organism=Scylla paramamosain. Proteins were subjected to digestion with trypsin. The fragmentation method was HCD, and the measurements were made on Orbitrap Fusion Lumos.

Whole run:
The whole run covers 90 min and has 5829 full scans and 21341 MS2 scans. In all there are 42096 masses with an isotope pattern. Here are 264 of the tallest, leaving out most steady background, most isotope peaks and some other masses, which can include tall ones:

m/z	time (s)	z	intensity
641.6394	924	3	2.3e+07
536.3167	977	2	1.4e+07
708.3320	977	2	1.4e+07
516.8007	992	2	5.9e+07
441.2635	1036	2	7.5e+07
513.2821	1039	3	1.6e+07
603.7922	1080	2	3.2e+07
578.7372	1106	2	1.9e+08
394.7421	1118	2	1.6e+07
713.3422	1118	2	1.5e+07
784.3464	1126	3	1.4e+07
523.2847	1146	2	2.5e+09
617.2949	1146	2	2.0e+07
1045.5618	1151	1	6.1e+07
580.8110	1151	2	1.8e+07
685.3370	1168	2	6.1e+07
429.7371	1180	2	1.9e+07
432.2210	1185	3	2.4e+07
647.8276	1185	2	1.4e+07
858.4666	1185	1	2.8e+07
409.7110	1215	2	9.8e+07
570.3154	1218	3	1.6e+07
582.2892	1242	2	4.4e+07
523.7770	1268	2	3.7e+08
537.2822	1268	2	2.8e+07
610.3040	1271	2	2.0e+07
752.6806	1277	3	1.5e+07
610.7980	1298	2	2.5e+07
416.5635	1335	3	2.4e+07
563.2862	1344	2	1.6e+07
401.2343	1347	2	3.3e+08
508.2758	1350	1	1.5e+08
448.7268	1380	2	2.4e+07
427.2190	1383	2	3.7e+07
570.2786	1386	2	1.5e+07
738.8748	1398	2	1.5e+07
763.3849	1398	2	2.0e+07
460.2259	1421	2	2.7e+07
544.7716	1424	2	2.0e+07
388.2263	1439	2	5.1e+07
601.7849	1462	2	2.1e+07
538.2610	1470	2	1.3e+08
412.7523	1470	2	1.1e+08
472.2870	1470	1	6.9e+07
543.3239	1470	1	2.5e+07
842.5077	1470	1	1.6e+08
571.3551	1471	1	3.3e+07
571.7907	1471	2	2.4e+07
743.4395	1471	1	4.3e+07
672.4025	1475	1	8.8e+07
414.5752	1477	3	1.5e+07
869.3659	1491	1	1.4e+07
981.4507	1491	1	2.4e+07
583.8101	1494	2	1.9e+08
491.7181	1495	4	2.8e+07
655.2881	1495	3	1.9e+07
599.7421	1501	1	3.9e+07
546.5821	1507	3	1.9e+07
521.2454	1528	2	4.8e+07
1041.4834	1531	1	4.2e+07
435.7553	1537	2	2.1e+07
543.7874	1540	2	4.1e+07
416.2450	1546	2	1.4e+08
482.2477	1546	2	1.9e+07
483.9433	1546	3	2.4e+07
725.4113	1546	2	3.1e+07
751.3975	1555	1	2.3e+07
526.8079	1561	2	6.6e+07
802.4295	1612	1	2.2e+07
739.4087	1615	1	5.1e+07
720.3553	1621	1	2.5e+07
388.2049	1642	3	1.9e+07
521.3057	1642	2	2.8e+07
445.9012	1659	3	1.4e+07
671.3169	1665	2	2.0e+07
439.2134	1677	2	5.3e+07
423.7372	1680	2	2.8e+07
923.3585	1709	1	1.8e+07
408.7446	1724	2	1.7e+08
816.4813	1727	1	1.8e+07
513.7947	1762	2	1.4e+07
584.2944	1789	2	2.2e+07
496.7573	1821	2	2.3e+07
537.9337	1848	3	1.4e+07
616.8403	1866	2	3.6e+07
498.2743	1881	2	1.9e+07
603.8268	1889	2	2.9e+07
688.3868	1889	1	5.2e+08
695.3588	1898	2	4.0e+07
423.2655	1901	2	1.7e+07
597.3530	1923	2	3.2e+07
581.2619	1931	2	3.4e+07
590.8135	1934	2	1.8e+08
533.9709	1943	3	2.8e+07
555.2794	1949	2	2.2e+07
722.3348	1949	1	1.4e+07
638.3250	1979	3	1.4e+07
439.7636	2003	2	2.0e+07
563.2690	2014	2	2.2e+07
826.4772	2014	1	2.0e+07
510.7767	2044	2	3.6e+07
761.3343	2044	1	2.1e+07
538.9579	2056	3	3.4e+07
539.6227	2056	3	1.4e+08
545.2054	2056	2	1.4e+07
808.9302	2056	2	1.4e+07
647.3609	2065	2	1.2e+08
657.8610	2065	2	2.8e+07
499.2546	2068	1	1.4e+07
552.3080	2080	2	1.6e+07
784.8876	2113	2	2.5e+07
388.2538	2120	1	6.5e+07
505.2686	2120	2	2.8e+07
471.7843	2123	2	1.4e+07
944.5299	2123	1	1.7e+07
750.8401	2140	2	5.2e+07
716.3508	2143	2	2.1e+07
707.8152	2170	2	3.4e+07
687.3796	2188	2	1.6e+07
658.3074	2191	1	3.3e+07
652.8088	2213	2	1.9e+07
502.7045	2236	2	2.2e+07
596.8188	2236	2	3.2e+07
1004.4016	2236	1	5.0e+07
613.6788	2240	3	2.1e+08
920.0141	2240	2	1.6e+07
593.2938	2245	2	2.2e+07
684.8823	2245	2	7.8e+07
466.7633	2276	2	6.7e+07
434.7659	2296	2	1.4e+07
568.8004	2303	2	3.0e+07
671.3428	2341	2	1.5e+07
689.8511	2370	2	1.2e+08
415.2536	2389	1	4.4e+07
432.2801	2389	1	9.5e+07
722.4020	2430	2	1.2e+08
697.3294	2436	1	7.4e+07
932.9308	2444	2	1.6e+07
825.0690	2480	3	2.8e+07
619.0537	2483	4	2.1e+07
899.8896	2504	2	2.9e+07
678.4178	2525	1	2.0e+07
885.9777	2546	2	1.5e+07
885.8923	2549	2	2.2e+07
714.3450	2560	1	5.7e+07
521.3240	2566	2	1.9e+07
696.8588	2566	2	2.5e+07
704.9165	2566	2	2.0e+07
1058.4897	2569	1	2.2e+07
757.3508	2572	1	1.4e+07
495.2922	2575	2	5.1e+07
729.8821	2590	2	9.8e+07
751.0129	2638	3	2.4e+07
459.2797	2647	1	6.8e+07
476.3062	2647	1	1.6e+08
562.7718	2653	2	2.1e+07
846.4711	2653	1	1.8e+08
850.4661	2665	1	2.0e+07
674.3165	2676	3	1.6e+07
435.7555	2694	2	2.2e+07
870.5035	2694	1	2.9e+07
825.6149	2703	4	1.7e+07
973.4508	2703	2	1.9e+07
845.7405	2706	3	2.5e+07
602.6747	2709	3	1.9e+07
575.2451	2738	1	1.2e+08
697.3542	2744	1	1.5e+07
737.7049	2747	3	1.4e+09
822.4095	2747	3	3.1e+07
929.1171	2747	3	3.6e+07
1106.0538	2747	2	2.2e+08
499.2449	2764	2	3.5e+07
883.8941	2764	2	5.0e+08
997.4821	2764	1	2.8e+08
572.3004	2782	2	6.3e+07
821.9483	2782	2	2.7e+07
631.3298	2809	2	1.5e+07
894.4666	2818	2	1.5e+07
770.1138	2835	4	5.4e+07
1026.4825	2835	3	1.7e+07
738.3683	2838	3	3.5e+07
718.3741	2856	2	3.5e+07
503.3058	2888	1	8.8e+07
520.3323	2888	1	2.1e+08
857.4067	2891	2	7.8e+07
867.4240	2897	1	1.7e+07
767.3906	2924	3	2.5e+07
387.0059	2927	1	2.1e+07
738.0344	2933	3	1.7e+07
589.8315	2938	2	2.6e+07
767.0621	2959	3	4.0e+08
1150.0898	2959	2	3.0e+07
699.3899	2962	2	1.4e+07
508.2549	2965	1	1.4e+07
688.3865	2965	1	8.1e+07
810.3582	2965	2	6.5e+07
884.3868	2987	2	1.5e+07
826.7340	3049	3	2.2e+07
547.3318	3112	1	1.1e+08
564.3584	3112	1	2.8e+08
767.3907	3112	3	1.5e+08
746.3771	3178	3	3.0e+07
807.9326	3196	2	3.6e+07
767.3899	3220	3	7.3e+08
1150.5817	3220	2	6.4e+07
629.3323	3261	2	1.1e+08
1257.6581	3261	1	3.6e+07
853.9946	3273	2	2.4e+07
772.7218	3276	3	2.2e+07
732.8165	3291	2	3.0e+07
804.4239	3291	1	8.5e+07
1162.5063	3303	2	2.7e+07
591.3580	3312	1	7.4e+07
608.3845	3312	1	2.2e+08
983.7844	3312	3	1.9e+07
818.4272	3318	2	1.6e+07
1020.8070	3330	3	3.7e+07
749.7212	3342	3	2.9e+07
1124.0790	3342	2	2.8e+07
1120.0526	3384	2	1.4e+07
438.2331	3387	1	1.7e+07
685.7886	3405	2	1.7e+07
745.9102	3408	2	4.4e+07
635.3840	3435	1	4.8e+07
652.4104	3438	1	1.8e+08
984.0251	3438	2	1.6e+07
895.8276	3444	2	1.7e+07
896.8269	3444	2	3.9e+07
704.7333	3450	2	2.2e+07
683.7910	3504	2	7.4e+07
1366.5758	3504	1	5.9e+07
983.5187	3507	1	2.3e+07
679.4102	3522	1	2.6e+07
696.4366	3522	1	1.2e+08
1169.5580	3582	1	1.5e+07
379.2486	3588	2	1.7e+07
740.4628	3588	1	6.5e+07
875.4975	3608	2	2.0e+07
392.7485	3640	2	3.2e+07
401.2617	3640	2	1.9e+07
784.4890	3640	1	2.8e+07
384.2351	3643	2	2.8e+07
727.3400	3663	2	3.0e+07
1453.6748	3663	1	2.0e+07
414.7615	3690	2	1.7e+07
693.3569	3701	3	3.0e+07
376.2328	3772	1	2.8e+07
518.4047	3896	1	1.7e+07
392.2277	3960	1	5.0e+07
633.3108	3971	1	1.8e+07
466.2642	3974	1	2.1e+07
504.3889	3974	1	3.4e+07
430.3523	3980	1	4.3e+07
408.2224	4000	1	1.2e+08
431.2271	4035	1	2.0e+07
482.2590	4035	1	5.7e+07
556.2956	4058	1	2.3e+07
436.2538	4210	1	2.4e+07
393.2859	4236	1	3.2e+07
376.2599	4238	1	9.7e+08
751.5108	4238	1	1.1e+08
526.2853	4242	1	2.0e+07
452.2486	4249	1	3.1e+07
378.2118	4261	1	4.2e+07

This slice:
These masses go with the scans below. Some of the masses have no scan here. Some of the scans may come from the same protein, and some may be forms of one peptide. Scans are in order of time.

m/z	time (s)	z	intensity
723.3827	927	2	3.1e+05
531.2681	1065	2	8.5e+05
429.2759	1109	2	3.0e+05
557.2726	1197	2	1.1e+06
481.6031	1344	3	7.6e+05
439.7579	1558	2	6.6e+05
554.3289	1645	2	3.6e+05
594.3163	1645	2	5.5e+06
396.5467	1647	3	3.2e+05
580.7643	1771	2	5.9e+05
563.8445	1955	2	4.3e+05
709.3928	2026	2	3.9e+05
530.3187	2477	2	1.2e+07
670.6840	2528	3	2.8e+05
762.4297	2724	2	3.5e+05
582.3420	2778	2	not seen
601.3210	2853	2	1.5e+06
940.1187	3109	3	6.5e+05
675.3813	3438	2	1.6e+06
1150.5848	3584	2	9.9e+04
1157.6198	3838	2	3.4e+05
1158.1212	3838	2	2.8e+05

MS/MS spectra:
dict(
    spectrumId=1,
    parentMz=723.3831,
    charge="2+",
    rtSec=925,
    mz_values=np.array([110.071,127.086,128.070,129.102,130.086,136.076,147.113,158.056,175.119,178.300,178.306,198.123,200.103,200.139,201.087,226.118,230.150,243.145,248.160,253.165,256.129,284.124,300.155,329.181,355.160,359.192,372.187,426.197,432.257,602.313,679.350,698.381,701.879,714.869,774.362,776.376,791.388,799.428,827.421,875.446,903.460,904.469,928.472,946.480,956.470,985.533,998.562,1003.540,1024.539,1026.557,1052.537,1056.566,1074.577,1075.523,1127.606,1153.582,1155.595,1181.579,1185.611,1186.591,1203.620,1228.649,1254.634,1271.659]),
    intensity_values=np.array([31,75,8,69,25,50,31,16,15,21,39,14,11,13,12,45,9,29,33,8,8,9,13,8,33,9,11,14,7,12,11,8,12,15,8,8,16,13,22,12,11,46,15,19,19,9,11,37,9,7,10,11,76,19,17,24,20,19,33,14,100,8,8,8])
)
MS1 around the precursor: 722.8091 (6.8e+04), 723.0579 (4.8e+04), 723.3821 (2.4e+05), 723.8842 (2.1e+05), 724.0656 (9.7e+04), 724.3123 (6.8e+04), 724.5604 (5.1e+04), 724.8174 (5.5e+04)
Peptide call: AK[Carbamyl]EAVIREEETK
Match confidence: 65%
Other candidates: [Carbamyl]-AKEAVIREEETK (prob. 25%)
Localization is not certain.
Protein: ATP synthase F(0) complex subunit e, mitochondrial (O3P69_017314, A0AAW0TWX7)
Annotation for the first candidate: y1-H2O (129.10), y1-NH3 (130.09), y1 (147.11), int(EA) (201.09), b2-NH3 (226.12), y2-H2O (230.15), b2 (243.15), y2 (248.16), int(EAV) (300.16), b3-NH3 (355.16), y3-H2O (359.19), b3 (372.19), b4-NH3 (426.20), y10++ (602.31), y11-NH3++ (679.35), prec-NH3++ (714.87), y6-NH3 (774.36), y6 (791.39), y7 (904.47), y8-H2O (985.53), y8 (1003.54), b9-NH3 (1052.54), y9-H2O (1056.57), y9 (1074.58), b10-NH3 (1181.58), y10-H2O (1185.61), y10-NH3 (1186.59), y10 (1203.62)

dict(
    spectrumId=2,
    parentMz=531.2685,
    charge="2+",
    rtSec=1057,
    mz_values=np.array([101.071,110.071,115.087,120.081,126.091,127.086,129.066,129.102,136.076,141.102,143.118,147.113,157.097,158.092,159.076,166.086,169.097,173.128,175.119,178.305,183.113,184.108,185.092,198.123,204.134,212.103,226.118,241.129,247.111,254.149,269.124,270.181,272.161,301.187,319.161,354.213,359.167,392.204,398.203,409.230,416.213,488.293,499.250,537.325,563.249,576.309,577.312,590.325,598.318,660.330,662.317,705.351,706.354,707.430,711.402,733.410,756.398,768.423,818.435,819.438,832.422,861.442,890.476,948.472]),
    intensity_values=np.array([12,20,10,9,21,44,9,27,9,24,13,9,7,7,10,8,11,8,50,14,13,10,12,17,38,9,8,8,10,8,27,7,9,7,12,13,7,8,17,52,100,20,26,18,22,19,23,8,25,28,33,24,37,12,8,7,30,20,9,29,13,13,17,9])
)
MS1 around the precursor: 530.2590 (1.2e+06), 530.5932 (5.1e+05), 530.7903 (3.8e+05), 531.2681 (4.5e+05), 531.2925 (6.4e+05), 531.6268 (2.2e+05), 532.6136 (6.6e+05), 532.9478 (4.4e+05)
Peptide call: GATGIVM[Oxidation]PDGK
Match confidence: 99%
Protein: Cuticle protein (O3P69_006752, A0AAW0U286)
Annotation: a2 (101.07), b2 (129.07), y1-H2O (129.10), y1 (147.11), y2 (204.13), b3-H2O (212.10), int(TGI-H2O) (254.15), b4-H2O (269.12), int(GIV) (270.18), int(TGI) (272.16), y3 (319.16), y4-H2O (398.20), y4 (416.21), y5-CH4SO (499.25), y5 (563.25), y6-CH4SO (598.32), y6 (662.32), y7-CH4SO (711.40), y8-CH4SO (768.42), y8 (832.42)

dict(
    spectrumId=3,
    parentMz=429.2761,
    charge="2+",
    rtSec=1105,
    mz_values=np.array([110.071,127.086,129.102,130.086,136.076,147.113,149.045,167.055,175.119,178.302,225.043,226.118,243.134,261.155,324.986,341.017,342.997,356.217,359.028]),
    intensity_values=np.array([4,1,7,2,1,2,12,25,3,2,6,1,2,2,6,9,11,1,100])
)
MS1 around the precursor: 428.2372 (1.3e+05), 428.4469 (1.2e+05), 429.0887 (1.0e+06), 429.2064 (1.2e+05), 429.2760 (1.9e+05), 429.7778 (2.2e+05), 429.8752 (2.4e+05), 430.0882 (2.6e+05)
Peptide call: unknown

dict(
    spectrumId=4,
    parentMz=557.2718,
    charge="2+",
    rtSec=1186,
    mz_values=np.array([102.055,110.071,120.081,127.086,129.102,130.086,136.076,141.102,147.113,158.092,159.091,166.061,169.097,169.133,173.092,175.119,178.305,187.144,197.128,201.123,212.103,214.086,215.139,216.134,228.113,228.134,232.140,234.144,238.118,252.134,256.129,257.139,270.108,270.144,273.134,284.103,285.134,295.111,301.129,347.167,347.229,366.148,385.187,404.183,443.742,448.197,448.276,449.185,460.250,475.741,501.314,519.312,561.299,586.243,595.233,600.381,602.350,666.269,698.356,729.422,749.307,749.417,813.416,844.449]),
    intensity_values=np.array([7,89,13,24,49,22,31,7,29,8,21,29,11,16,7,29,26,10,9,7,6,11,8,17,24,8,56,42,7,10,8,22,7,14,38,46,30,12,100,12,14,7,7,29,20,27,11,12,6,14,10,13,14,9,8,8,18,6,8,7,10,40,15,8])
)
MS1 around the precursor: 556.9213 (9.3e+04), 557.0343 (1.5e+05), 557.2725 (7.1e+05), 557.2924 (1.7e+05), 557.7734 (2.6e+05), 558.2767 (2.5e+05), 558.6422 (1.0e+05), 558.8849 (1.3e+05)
Peptide call: no confident match

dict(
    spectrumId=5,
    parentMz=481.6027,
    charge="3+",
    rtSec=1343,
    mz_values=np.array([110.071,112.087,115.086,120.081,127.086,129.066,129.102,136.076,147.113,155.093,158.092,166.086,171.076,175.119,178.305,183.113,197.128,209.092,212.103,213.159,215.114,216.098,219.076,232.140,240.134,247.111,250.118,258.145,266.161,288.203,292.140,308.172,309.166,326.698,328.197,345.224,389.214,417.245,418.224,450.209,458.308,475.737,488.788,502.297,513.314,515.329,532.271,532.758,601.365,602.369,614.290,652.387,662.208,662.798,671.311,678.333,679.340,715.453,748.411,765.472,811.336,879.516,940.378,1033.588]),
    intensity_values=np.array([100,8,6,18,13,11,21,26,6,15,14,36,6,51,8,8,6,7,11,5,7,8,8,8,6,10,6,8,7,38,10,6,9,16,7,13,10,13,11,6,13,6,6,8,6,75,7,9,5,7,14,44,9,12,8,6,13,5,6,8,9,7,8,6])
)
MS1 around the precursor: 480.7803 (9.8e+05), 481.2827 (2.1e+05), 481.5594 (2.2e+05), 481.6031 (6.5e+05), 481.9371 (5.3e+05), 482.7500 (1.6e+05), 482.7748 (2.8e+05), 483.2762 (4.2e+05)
Peptide call: HK[Carbamyl]TGPNLHGLIGR
Match confidence: 65%
Other candidates: [Carbamyl]-HKTGPNLHGLIGR (prob. 25%)
Localization is not certain.
Protein: Cytochrome c domain-containing protein (O3P69_010284, A0AAW0TSK0)
Annotation for the first candidate: imm H (110.07), imm R-NH3 (112.09), y1-NH3 (158.09), y1 (175.12), int(PN) (212.10), y2-NH3 (215.11), y2 (232.14), b2-NH3 (292.14), int(LHG) (308.17), b2 (309.17), y6++ (326.70), y3-NH3 (328.20), y3 (345.22), b4-NH3 (450.21), y4 (458.31), y9++ (488.79), y5 (515.33), y6 (652.39), b6 (678.33), y7 (765.47), y8 (879.52), y10 (1033.59)

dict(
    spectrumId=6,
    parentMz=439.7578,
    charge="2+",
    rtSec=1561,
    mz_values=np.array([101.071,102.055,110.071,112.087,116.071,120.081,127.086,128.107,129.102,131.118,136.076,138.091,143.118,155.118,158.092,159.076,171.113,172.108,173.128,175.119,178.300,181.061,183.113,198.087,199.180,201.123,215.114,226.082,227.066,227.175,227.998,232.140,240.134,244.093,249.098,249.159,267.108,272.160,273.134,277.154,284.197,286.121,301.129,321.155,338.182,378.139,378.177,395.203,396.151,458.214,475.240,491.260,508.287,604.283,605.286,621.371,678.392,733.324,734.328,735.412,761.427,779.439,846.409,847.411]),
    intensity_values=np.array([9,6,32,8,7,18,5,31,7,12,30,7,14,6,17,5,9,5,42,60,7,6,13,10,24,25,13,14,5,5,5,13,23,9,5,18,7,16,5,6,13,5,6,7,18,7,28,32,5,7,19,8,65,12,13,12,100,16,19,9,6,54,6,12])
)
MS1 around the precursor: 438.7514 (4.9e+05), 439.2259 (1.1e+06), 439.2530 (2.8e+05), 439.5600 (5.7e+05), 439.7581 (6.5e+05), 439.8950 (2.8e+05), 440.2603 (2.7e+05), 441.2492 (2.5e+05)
Peptide call: VTGILYGR
Match confidence: 99%
Protein: ATP synthase F(0) complex subunit e, mitochondrial (O3P69_017314, A0AAW0TWX7)
Annotation: imm R-NH3 (112.09), imm Y (136.08), int(GI-CO) (143.12), y1-NH3 (158.09), int(TG) (159.08), int(GI) (171.11), a2 (173.13), y1 (175.12), b2-H2O (183.11), int(IL-CO) (199.18), b2 (201.12), y2-NH3 (215.11), int(IL) (227.18), y2 (232.14), b3-H2O (240.13), int(LY-CO) (249.16), int(TGI) (272.16), int(LY) (277.15), int(GIL) (284.20), y3-NH3 (378.18), y3 (395.20), y4-NH3 (491.26), y4 (508.29), y5 (621.37), y6 (678.39), y7-H2O (761.43), y7 (779.44)

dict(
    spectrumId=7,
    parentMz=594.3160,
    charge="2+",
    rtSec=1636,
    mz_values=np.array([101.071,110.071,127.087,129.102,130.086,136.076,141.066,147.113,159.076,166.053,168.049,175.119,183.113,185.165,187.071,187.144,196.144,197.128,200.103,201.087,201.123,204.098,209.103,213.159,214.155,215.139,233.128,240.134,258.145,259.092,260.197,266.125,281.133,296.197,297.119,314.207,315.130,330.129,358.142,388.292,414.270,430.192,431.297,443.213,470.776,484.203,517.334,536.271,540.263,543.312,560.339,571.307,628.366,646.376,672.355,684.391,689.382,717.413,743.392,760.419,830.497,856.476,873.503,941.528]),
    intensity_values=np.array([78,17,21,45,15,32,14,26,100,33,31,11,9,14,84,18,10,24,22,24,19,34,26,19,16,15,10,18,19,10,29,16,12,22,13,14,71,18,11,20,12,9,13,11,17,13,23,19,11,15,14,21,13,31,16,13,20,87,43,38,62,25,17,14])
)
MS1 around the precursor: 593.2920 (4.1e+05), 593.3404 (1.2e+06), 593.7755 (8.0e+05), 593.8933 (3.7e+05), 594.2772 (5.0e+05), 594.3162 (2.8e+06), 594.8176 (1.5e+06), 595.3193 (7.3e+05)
Peptide call: DAQLAEEK[Carbamyl]LK
Match confidence: 90%
Protein: ATP synthase F(0) complex subunit e, mitochondrial (O3P69_017314, A0AAW0TWX7)
Annotation: imm Q (101.07), y1-H2O (129.10), y1-NH3 (130.09), y1 (147.11), a2 (159.08), b2 (187.07), y2 (260.20), b3-H2O (297.12), b3 (315.13), int(AEE) (330.13), y3-NH3 (414.27), int(EEK[Carbamyl]) (430.19), y3 (431.30), int(LAEE) (443.21), y4-NH3 (543.31), y4 (560.34), y5-NH3 (672.36), y5 (689.38), y6-NH3 (743.39), y6 (760.42), y7-NH3 (856.48), y7 (873.50)

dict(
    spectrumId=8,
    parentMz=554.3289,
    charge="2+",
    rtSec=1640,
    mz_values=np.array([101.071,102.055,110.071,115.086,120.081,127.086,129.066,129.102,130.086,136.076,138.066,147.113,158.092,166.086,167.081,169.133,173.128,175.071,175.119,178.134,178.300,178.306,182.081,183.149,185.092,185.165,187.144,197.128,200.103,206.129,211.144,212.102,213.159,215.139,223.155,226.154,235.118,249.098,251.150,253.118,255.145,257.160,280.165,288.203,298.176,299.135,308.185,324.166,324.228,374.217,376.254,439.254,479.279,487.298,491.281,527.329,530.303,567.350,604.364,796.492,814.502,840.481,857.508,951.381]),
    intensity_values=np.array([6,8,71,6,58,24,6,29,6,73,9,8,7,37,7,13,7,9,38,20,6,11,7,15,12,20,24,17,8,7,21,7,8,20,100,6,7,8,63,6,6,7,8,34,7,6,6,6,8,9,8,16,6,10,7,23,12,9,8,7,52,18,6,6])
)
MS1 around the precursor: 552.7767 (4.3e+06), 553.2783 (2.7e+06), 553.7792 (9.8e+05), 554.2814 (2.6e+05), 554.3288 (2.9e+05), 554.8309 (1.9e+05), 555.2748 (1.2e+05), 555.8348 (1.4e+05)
Peptide call: unassigned

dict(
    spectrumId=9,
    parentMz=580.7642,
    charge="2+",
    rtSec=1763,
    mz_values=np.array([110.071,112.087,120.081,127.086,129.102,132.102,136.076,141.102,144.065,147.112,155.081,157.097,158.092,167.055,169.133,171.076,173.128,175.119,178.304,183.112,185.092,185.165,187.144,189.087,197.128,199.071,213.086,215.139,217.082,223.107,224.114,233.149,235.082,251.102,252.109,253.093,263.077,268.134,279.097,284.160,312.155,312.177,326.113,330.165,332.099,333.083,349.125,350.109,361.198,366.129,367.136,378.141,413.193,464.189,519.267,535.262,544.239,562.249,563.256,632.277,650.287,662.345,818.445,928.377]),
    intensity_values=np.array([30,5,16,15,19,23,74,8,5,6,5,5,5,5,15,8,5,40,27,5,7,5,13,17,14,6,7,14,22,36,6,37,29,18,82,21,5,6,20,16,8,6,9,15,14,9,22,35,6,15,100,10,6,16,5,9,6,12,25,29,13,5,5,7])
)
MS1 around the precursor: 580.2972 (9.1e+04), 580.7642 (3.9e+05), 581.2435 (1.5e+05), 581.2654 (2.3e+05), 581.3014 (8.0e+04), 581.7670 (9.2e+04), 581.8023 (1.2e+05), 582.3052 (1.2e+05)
Peptide call: NHDPVSYDTL
Match confidence: 99%
Protein: Small nuclear ribonucleoprotein Sm D1 (O3P69_011664, A0AAW0T9E6)
Annotation: imm H (110.07), y1 (132.10), imm Y (136.08), int(PV-CO) (169.13), int(DP-CO) (185.09), int(DT-CO) (189.09), int(PV) (197.13), int(DT-H2O) (199.07), int(DP) (213.09), y2-H2O (215.14), int(DT) (217.08), int(SY-CO) (223.11), a2 (224.11), y2 (233.15), b2-NH3 (235.08), int(SY) (251.10), b2 (252.11), int(HD) (253.09), int(YD) (279.10), int(PVS) (284.16), int(DPV) (312.16), y3-H2O (330.17), b3-H2O (349.13), b3-NH3 (350.11), int(SYD) (366.13), b3 (367.14), b4 (464.19), a5 (535.26), int(PVSYD) (562.25), b5 (563.26), b6-H2O (632.28), b6 (650.29), b8 (928.38)

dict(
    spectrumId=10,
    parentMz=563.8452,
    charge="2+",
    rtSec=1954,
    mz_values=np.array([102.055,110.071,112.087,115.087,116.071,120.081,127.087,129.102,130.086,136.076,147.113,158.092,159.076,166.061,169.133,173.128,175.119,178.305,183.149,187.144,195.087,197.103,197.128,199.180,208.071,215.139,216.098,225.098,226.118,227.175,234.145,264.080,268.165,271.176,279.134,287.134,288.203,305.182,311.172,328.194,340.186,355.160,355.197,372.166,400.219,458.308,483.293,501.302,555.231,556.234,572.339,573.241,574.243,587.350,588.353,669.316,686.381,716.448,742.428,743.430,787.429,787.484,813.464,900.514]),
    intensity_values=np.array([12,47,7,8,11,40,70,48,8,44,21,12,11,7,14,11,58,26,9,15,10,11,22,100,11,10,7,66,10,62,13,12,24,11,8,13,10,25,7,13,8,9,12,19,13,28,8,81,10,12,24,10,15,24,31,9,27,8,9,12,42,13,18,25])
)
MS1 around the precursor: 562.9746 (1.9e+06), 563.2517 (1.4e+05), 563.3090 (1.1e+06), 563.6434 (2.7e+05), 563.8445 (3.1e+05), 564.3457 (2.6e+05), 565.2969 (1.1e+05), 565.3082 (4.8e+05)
Peptide call: LLLTNAPVASK
Match confidence: 99%
Protein: Actin-related protein 2/3 complex subunit 5 (O3P69_015179, A0AAW0T357)
Annotation: y1-H2O (129.10), y1-NH3 (130.09), y1 (147.11), a2 (199.18), b2 (227.18), y2 (234.15), int(APV) (268.17), int(TNA) (287.13), y3 (305.18), int(PVAS) (355.20), int(LTNA) (400.22), y5-H2O (483.29), y5 (501.30), y6 (572.34), y7 (686.38), y8 (787.43), y9 (900.51)

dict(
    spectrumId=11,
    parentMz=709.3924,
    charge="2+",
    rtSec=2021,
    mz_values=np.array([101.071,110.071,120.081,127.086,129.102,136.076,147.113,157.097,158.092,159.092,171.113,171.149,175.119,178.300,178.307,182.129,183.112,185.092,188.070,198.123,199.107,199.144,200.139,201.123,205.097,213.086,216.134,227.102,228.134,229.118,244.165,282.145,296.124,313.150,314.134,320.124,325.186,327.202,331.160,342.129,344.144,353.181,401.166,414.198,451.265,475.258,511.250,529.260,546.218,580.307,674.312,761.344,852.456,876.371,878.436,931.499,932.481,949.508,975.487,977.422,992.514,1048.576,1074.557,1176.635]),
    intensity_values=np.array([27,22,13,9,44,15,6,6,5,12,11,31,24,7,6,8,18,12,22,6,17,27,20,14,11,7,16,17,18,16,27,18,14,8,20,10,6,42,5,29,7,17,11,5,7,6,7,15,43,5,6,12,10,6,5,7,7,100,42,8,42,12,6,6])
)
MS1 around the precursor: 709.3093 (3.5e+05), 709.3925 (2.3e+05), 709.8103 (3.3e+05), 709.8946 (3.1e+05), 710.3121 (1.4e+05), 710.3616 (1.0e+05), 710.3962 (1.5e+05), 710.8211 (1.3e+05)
Peptide call: [Carbamyl]-VVQVPSGKEYIR
Match confidence: 40%
Protein: 1-Cys peroxiredoxin (PRX6, B7U470), if the peptide is right
Annotation: imm Q (101.07), imm Y (136.08), y1-NH3 (158.09), y1 (175.12), int(QVP) (325.19), int(VQV) (327.20), b3-NH3 (353.18), y3 (451.27), y8++ (475.26), y4 (580.31), y7 (852.46), y8-H2O (931.50), y8-NH3 (932.48), y8 (949.51), y9 (1048.58), y10 (1176.64)

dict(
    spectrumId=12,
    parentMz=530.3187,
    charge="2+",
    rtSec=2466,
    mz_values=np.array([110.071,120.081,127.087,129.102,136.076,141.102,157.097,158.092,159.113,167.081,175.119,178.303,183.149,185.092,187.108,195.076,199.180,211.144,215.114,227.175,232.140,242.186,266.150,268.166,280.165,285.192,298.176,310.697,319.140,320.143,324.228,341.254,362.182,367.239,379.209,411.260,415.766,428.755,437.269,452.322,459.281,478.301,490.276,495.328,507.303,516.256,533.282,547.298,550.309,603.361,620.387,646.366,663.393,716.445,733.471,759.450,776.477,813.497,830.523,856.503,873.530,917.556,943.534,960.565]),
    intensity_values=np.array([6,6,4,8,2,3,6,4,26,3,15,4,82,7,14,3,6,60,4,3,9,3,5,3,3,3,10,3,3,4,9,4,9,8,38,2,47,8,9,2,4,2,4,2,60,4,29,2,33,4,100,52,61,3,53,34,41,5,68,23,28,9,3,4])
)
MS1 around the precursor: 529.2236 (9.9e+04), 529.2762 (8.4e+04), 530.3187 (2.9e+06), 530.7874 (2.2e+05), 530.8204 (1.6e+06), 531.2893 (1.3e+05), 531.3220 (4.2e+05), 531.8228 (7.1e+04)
Peptide call: unassigned

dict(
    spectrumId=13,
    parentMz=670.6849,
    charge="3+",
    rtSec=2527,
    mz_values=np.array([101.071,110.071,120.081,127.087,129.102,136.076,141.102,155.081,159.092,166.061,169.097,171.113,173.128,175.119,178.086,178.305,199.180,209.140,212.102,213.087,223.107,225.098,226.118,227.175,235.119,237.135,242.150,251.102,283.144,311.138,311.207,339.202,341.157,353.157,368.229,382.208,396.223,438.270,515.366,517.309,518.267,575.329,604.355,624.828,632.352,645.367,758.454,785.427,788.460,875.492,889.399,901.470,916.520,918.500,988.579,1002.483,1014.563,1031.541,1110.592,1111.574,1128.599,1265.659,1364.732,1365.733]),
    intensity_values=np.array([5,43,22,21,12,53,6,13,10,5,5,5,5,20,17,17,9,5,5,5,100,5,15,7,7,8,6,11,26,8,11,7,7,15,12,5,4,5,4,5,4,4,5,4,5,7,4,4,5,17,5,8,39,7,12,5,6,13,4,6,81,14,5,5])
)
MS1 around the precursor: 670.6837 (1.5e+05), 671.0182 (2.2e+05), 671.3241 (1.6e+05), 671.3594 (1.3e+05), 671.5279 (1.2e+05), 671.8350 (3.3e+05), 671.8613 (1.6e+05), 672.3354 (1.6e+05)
Peptide call: SYGPAGIVHPDGTLQQLTR
Match confidence: 99%
Protein: Cuticle protein (O3P69_006752, A0AAW0U286)
Annotation: imm Q (101.07), imm H (110.07), int(GP-CO) (127.09), imm Y (136.08), int(PA-CO) (141.10), int(GP) (155.08), int(PA) (169.10), int(GI) (171.11), y1 (175.12), int(VH-CO) (209.14), int(PD) (213.09), a2 (223.11), int(GPA) (226.12), int(HP) (235.12), int(VH) (237.14), int(LQ) (242.15), b2 (251.10), int(PAGI) (339.20), int(PAGIV) (438.27), y4 (517.31), int(PAGIVH) (575.33), y5 (645.37), y6 (758.45), y8 (916.52), y9 (1031.54), y10-H2O (1110.59), y10-NH3 (1111.57), y10 (1128.60), y11 (1265.66), y12 (1364.73), y12 13C (1365.73)

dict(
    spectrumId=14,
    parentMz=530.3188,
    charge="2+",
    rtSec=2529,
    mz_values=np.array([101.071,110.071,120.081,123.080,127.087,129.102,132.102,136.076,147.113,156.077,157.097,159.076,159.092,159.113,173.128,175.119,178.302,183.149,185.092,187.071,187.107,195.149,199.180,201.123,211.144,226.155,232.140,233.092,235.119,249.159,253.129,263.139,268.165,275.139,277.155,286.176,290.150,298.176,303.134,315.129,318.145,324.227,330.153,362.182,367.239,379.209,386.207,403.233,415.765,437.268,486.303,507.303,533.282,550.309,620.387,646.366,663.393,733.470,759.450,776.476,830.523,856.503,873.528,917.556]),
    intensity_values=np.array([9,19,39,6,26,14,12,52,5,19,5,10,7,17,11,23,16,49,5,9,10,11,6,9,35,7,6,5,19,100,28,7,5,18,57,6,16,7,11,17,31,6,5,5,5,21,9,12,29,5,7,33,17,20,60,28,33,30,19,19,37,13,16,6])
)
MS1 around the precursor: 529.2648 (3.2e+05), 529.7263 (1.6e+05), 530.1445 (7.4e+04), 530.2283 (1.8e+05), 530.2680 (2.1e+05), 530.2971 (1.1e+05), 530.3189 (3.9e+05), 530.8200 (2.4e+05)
Peptide call: VSPLIK[Carbamyl]FGR
Match confidence: 65%
Other candidates: [Carbamyl]-VSPLIKFGR (prob. 20%)
Localization is not certain.
Protein: ATP synthase F(0) complex subunit e, mitochondrial (O3P69_017314, A0AAW0TWX7)
Annotation for the first candidate: imm F (120.08), a2 (159.11), y1 (175.12), b2 (187.11), y2 (232.14), int(SPL) (298.18), int(PLI) (324.23), y3-NH3 (362.18), y3 (379.21), y7++ (437.27), y4-NH3 (533.28), y4 (550.31), y5-NH3 (646.37), y5 (663.39), y6-NH3 (759.45), y6 (776.48), y7-NH3 (856.50), y7 (873.53)

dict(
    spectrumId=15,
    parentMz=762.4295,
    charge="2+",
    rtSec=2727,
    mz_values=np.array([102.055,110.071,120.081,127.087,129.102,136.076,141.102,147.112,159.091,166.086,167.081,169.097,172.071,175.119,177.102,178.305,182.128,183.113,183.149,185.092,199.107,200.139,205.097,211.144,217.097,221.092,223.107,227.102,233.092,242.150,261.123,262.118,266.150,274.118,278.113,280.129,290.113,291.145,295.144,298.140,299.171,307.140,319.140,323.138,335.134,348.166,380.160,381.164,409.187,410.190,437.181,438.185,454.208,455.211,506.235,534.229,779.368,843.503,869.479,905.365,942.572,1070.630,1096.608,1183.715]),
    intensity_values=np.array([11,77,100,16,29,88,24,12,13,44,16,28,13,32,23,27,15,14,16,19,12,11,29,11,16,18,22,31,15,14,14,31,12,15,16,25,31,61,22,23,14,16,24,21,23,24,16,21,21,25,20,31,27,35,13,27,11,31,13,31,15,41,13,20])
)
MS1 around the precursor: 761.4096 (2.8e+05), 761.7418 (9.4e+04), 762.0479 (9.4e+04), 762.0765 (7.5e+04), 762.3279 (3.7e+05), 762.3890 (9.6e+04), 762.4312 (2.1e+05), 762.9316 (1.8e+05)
Peptide call: unassigned

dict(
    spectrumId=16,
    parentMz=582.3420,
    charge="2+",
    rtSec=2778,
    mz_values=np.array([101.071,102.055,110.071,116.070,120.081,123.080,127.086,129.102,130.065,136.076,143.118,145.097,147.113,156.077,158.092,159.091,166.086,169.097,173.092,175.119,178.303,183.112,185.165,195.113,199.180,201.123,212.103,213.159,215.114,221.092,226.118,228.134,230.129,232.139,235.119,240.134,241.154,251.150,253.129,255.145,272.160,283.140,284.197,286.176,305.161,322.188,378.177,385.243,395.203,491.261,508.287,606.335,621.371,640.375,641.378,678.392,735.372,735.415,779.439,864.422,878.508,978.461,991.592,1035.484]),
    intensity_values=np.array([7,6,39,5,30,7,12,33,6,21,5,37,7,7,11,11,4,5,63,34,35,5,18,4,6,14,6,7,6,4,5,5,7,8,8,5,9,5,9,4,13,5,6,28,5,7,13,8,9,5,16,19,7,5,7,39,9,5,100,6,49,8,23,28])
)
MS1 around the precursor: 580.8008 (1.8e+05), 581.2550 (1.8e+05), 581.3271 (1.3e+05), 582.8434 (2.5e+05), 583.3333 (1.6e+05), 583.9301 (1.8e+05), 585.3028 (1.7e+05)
Against scan 6, the neutral mass is about 285.17 Da heavier. Recurring here: scan 6's y1, y2, y3, y4, y5, y6 and y7.
Peptide call: TALVTGILYGR
Match confidence: 99%
Protein: ATP synthase F(0) complex subunit e, mitochondrial (O3P69_017314, A0AAW0TWX7)
Annotation: imm Y (136.08), a2 (145.10), y1-NH3 (158.09), b2 (173.09), y1 (175.12), int(VT-H2O) (183.11), int(LV-CO) (185.17), int(VT) (201.12), int(LV) (213.16), y2-NH3 (215.11), int(YG) (221.09), y2 (232.14), int(TGI) (272.16), int(ALV) (284.20), b3 (286.18), y3-NH3 (378.18), b4 (385.24), y3 (395.20), y4-NH3 (491.26), y4 (508.29), y5 (621.37), y6 (678.39), y7 (779.44), y8 (878.51), y9 (991.59)

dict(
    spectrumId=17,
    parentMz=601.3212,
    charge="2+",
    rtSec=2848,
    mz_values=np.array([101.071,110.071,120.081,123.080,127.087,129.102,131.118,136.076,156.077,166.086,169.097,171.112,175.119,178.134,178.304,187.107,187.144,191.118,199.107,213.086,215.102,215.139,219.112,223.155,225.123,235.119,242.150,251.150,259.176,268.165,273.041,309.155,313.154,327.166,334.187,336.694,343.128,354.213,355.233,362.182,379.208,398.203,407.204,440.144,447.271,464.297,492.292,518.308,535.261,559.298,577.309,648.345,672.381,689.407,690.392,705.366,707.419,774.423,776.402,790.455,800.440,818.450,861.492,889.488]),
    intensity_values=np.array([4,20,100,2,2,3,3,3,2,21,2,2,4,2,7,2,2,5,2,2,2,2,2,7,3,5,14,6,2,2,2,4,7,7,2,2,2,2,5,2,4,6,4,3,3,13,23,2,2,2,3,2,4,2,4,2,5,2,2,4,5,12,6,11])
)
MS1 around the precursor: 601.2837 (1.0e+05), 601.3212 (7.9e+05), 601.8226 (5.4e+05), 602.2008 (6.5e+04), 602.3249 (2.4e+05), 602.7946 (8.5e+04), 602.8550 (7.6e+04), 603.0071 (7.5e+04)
Peptide call: LQLHPTQAFF
Match confidence: 99%
Protein: Uncharacterized protein (O3P69_006094, A0AAW0U9S6)
Annotation: imm Q (101.07), imm H (110.07), imm F (120.08), y1 (166.09), int(PT-CO) (171.11), int(AF-CO) (191.12), int(PT) (199.11), int(AF) (219.11), int(LH-CO) (223.16), b2-NH3 (225.12), int(HP) (235.12), b2 (242.15), int(LH) (251.15), int(PTQ-H2O) (309.16), y2 (313.15), int(PTQ) (327.17), b6-H2O++ (336.69), b3 (355.23), int(QLH) (379.21), int(PTQA) (398.20), a4 (464.30), b4 (492.29), b6-H2O (672.38), b6 (690.39), a7 (790.46), b7-H2O (800.44), b7 (818.45), a8 (861.49), b8 (889.49)

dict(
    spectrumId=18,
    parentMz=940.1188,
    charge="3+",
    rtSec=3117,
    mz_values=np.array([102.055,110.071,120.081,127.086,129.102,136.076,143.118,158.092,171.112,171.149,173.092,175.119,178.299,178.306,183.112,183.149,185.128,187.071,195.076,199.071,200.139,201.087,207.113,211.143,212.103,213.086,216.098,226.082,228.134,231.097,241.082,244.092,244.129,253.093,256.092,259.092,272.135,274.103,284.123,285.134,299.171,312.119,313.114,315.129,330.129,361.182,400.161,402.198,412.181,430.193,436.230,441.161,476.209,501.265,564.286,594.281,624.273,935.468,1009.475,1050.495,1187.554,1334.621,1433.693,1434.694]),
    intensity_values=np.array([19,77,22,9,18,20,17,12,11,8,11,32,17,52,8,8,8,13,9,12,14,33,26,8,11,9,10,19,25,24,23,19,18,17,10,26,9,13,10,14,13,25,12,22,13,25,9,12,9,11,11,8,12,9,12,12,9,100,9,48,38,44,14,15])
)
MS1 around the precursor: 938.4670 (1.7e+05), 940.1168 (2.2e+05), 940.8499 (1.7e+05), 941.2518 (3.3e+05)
Peptide call: EEAENIAVVGESGVVFHDGSNIQFNR picked at isotope +1
Match confidence: 90%
Protein: Cuticle protein (O3P69_006752, A0AAW0U286)
Annotation: a1 (102.06), imm H (110.07), imm F (120.08), int(AV-CO) (143.12), y1-NH3 (158.09), int(AV) (171.11), int(EA-CO) (173.09), y1 (175.12), int(IA) (185.13), int(GE) (187.07), int(NI-CO) (200.14), int(EA) (201.09), int(EN-CO) (216.10), int(EN-H2O) (226.08), int(NI) (228.13), a2 (231.10), b2-H2O (241.08), int(EN) (244.09), int(SGV) (244.13), int(HD) (253.09), int(GES-H2O) (256.09), b2 (259.09), y2-NH3 (272.14), int(GES) (274.10), int(FH) (285.13), int(NIA) (299.17), b3-H2O (312.12), int(AEN) (315.13), b3 (330.13), int(FHD) (400.16), y3 (436.23), b4-H2O (441.16), y4 (564.29), y10++ (594.28), y8 (935.47), y9 (1050.50), y10 (1187.55), y11 (1334.62), y12 (1433.69), y12 13C (1434.69)

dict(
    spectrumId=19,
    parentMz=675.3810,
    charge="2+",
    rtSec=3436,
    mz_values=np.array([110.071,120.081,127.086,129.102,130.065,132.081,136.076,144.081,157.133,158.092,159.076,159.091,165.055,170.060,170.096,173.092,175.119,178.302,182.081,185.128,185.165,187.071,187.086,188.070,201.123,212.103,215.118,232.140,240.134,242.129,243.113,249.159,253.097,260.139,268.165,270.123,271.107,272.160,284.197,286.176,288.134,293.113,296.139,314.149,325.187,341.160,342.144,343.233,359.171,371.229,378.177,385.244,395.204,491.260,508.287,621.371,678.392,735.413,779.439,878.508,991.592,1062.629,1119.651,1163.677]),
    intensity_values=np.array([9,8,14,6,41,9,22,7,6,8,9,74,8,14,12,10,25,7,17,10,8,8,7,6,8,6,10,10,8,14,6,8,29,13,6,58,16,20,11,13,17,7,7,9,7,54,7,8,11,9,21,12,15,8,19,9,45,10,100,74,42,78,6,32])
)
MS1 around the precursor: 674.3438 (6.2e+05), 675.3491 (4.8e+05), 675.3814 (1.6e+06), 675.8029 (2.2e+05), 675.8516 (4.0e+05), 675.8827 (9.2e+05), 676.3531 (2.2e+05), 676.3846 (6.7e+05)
Compared with scan 16, the neutral mass is about 186.08 Da heavier. Recurring here: that scan's y2, y3, y4, y5, y6, y7, y8 and y9. Shifted by that mass: scan 16's b2 to 359.17 (b3 here).
Peptide call: WTALVTGILYGR
Match confidence: 99%
Protein: ATP synthase F(0) complex subunit e, mitochondrial (O3P69_017314, A0AAW0TWX7)
Annotation: imm Y (136.08), int(AL-CO) (157.13), y1-NH3 (158.09), int(TG) (159.08), imm W (159.09), int(TA) (173.09), y1 (175.12), int(AL) (185.13), int(VT) (201.12), y2 (232.14), a2 (260.14), int(TAL-H2O) (268.17), b2-H2O (270.12), int(TGI) (272.16), int(ALV) (284.20), int(TAL) (286.18), b2 (288.13), b3-H2O (341.16), b3 (359.17), int(LVTG) (371.23), y3-NH3 (378.18), int(TALV) (385.24), y3 (395.20), y4-NH3 (491.26), y4 (508.29), y5 (621.37), y6 (678.39), y7 (779.44), y8 (878.51), y9 (991.59), y10 (1062.63), y11 (1163.68)

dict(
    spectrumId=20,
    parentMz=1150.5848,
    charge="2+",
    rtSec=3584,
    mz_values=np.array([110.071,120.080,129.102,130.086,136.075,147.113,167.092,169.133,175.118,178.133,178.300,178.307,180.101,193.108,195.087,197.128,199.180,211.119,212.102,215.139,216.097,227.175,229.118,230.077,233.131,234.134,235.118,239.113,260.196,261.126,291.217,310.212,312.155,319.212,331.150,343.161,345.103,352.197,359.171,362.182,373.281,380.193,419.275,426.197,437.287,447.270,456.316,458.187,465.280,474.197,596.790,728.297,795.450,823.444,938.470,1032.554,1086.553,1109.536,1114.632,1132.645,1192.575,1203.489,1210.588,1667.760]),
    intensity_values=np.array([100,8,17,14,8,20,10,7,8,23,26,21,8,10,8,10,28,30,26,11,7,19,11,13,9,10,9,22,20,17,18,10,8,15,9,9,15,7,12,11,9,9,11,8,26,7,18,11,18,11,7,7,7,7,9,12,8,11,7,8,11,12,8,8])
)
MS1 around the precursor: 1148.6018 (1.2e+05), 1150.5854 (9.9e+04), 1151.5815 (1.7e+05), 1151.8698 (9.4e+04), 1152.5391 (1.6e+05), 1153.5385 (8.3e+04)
Peptide call: unknown

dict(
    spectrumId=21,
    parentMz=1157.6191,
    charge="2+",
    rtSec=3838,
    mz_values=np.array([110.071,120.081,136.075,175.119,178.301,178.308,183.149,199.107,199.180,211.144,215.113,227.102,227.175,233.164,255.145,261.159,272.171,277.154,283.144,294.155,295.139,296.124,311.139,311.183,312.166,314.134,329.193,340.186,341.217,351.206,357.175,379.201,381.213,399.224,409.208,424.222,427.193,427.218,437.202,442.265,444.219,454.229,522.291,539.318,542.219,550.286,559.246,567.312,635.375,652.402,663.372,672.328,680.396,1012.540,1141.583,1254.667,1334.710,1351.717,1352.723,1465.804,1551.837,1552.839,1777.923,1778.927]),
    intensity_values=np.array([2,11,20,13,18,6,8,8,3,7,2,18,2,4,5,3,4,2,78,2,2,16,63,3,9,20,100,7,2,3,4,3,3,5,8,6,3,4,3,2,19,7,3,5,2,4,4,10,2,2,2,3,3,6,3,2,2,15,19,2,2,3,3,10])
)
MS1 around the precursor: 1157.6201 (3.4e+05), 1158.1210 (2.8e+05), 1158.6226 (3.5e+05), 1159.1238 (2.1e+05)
Peptide call: YFILPESLPLENLLIDDGPR
Match confidence: 99%
Protein: Small nuclear ribonucleoprotein Sm D1 (O3P69_011664, A0AAW0T9E6)
Annotation: imm F (120.08), imm Y (136.08), y1 (175.12), int(LP-CO) (183.15), int(PE-CO) (199.11), int(IL-CO) (199.18), int(LP) (211.14), int(PE) (227.10), int(IL) (227.18), int(FI-CO) (233.16), y2-NH3 (255.15), int(FI) (261.16), y2 (272.17), a2 (283.14), int(PES-H2O) (296.12), b2 (311.14), y3-H2O (311.18), y3-NH3 (312.17), int(PES) (314.13), y3 (329.19), int(LPE) (340.19), int(NLL) (341.22), int(LEN) (357.18), b3 (424.22), y4-NH3 (427.19), int(LPES) (427.22), y4 (444.22), int(PLEN) (454.23), y5-NH3 (542.22), y5 (559.25), int(PLENL) (567.31), y6 (672.33), int(PLENLL) (680.40), y9 (1012.54), y10 (1141.58), y11 (1254.67), y12 (1351.72), y12 13C (1352.72), y14 (1551.84), y14 13C (1552.84), y16 (1777.92)

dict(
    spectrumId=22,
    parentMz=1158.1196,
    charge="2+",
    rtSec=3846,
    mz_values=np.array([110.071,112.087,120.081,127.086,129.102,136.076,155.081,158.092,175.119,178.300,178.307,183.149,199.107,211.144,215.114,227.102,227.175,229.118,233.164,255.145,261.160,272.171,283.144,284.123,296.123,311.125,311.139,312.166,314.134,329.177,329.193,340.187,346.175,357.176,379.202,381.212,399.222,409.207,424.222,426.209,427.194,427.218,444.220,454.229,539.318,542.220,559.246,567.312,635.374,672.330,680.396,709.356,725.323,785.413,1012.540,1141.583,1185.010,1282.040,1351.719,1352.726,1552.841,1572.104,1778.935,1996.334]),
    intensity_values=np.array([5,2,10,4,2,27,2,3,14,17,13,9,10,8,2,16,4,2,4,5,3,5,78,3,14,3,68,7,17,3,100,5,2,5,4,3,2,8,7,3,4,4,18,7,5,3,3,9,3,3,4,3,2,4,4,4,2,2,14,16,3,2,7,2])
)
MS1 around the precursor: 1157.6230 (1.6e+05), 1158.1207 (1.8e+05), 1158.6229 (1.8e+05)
Peptide call: YFILPESLPLENLLIDDGPR picked at isotope +1
Match confidence: 99%
Protein: Small nuclear ribonucleoprotein Sm D1 (O3P69_011664, A0AAW0T9E6)
Annotation: imm R-NH3 (112.09), imm F (120.08), int(GP-CO) (127.09), imm Y (136.08), int(GP) (155.08), y1-NH3 (158.09), y1 (175.12), int(LP-CO) (183.15), int(PE-CO) (199.11), int(LP) (211.14), int(PE) (227.10), int(IL) (227.18), int(ID) (229.12), int(FI-CO) (233.16), y2-NH3 (255.15), int(FI) (261.16), y2 (272.17), a2 (283.14), int(PES-H2O) (296.12), b2 (311.14), y3-NH3 (312.17), int(PES) (314.13), y3 (329.19), int(LPE) (340.19), int(LEN) (357.18), b3 (424.22), y4-H2O (426.21), y4-NH3 (427.19), int(LPES) (427.22), y4 (444.22), int(PLEN) (454.23), y5-NH3 (542.22), y5 (559.25), int(PLENL) (567.31), y6 (672.33), int(PLENLL) (680.40), y7 (785.41), y9 (1012.54), y10 (1141.58), y12 (1351.72), y12 13C (1352.73)

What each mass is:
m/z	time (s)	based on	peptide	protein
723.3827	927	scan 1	AK[Carbamyl]EAVIREEETK (site uncertain)	ATP synthase F(0) complex subunit e, mitochondrial (A0AAW0TWX7)
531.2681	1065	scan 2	GATGIVM[Oxidation]PDGK	Cuticle protein (A0AAW0U286)
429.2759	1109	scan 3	unknown	-
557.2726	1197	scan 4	unknown	-
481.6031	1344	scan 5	HK[Carbamyl]TGPNLHGLIGR (site uncertain)	Cytochrome c domain-containing protein (A0AAW0TSK0)
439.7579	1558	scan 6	VTGILYGR	ATP synthase F(0) complex subunit e, mitochondrial (A0AAW0TWX7)
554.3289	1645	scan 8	unknown	-
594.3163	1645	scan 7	DAQLAEEK[Carbamyl]LK	ATP synthase F(0) complex subunit e, mitochondrial (A0AAW0TWX7)
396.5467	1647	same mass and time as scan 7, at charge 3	DAQLAEEK[Carbamyl]LK	ATP synthase F(0) complex subunit e, mitochondrial (A0AAW0TWX7)
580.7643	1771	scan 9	NHDPVSYDTL	Small nuclear ribonucleoprotein Sm D1 (A0AAW0T9E6)
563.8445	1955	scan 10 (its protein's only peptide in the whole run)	LLLTNAPVASK	Actin-related protein 2/3 complex subunit 5 (A0AAW0T357) (rests on one peptide)
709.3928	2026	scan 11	[Carbamyl]-VVQVPSGKEYIR (only a guess)	PRX6, if the peptide is right
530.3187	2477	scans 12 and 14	VSPLIK[Carbamyl]FGR (site uncertain)	ATP synthase F(0) complex subunit e, mitochondrial (A0AAW0TWX7)
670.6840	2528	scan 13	SYGPAGIVHPDGTLQQLTR	Cuticle protein (A0AAW0U286)
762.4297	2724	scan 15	unknown	-
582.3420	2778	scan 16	TALVTGILYGR	ATP synthase F(0) complex subunit e, mitochondrial (A0AAW0TWX7)
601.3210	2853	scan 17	LQLHPTQAFF	Uncharacterized protein (A0AAW0U9S6)
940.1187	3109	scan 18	EEAENIAVVGESGVVFHDGSNIQFNR picked at isotope +1	Cuticle protein (A0AAW0U286)
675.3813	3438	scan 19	WTALVTGILYGR	ATP synthase F(0) complex subunit e, mitochondrial (A0AAW0TWX7)
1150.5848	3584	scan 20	unknown	-
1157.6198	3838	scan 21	YFILPESLPLENLLIDDGPR	Small nuclear ribonucleoprotein Sm D1 (A0AAW0T9E6)
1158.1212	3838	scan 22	YFILPESLPLENLLIDDGPR picked at isotope +1	Small nuclear ribonucleoprotein Sm D1 (A0AAW0T9E6)

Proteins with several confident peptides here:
- Scans 1, 6, 7, 14, 16 and 19: 6 peptides of ATP synthase F(0) complex subunit e, mitochondrial (O3P69_017314, A0AAW0TWX7). These scans cover residues 39-59, 67-78 and 84-93 of its 114 residues.
- Scans 2, 13 and 18: 3 peptides of Cuticle protein (O3P69_006752, A0AAW0U286). These scans cover residues 31-75 and 101-111 of its 198 residues.
- Scans 9, 21 and 22: 2 peptides of Small nuclear ribonucleoprotein Sm D1 (O3P69_011664, A0AAW0T9E6). These scans cover residues 49-58 and 67-86 of its 126 residues.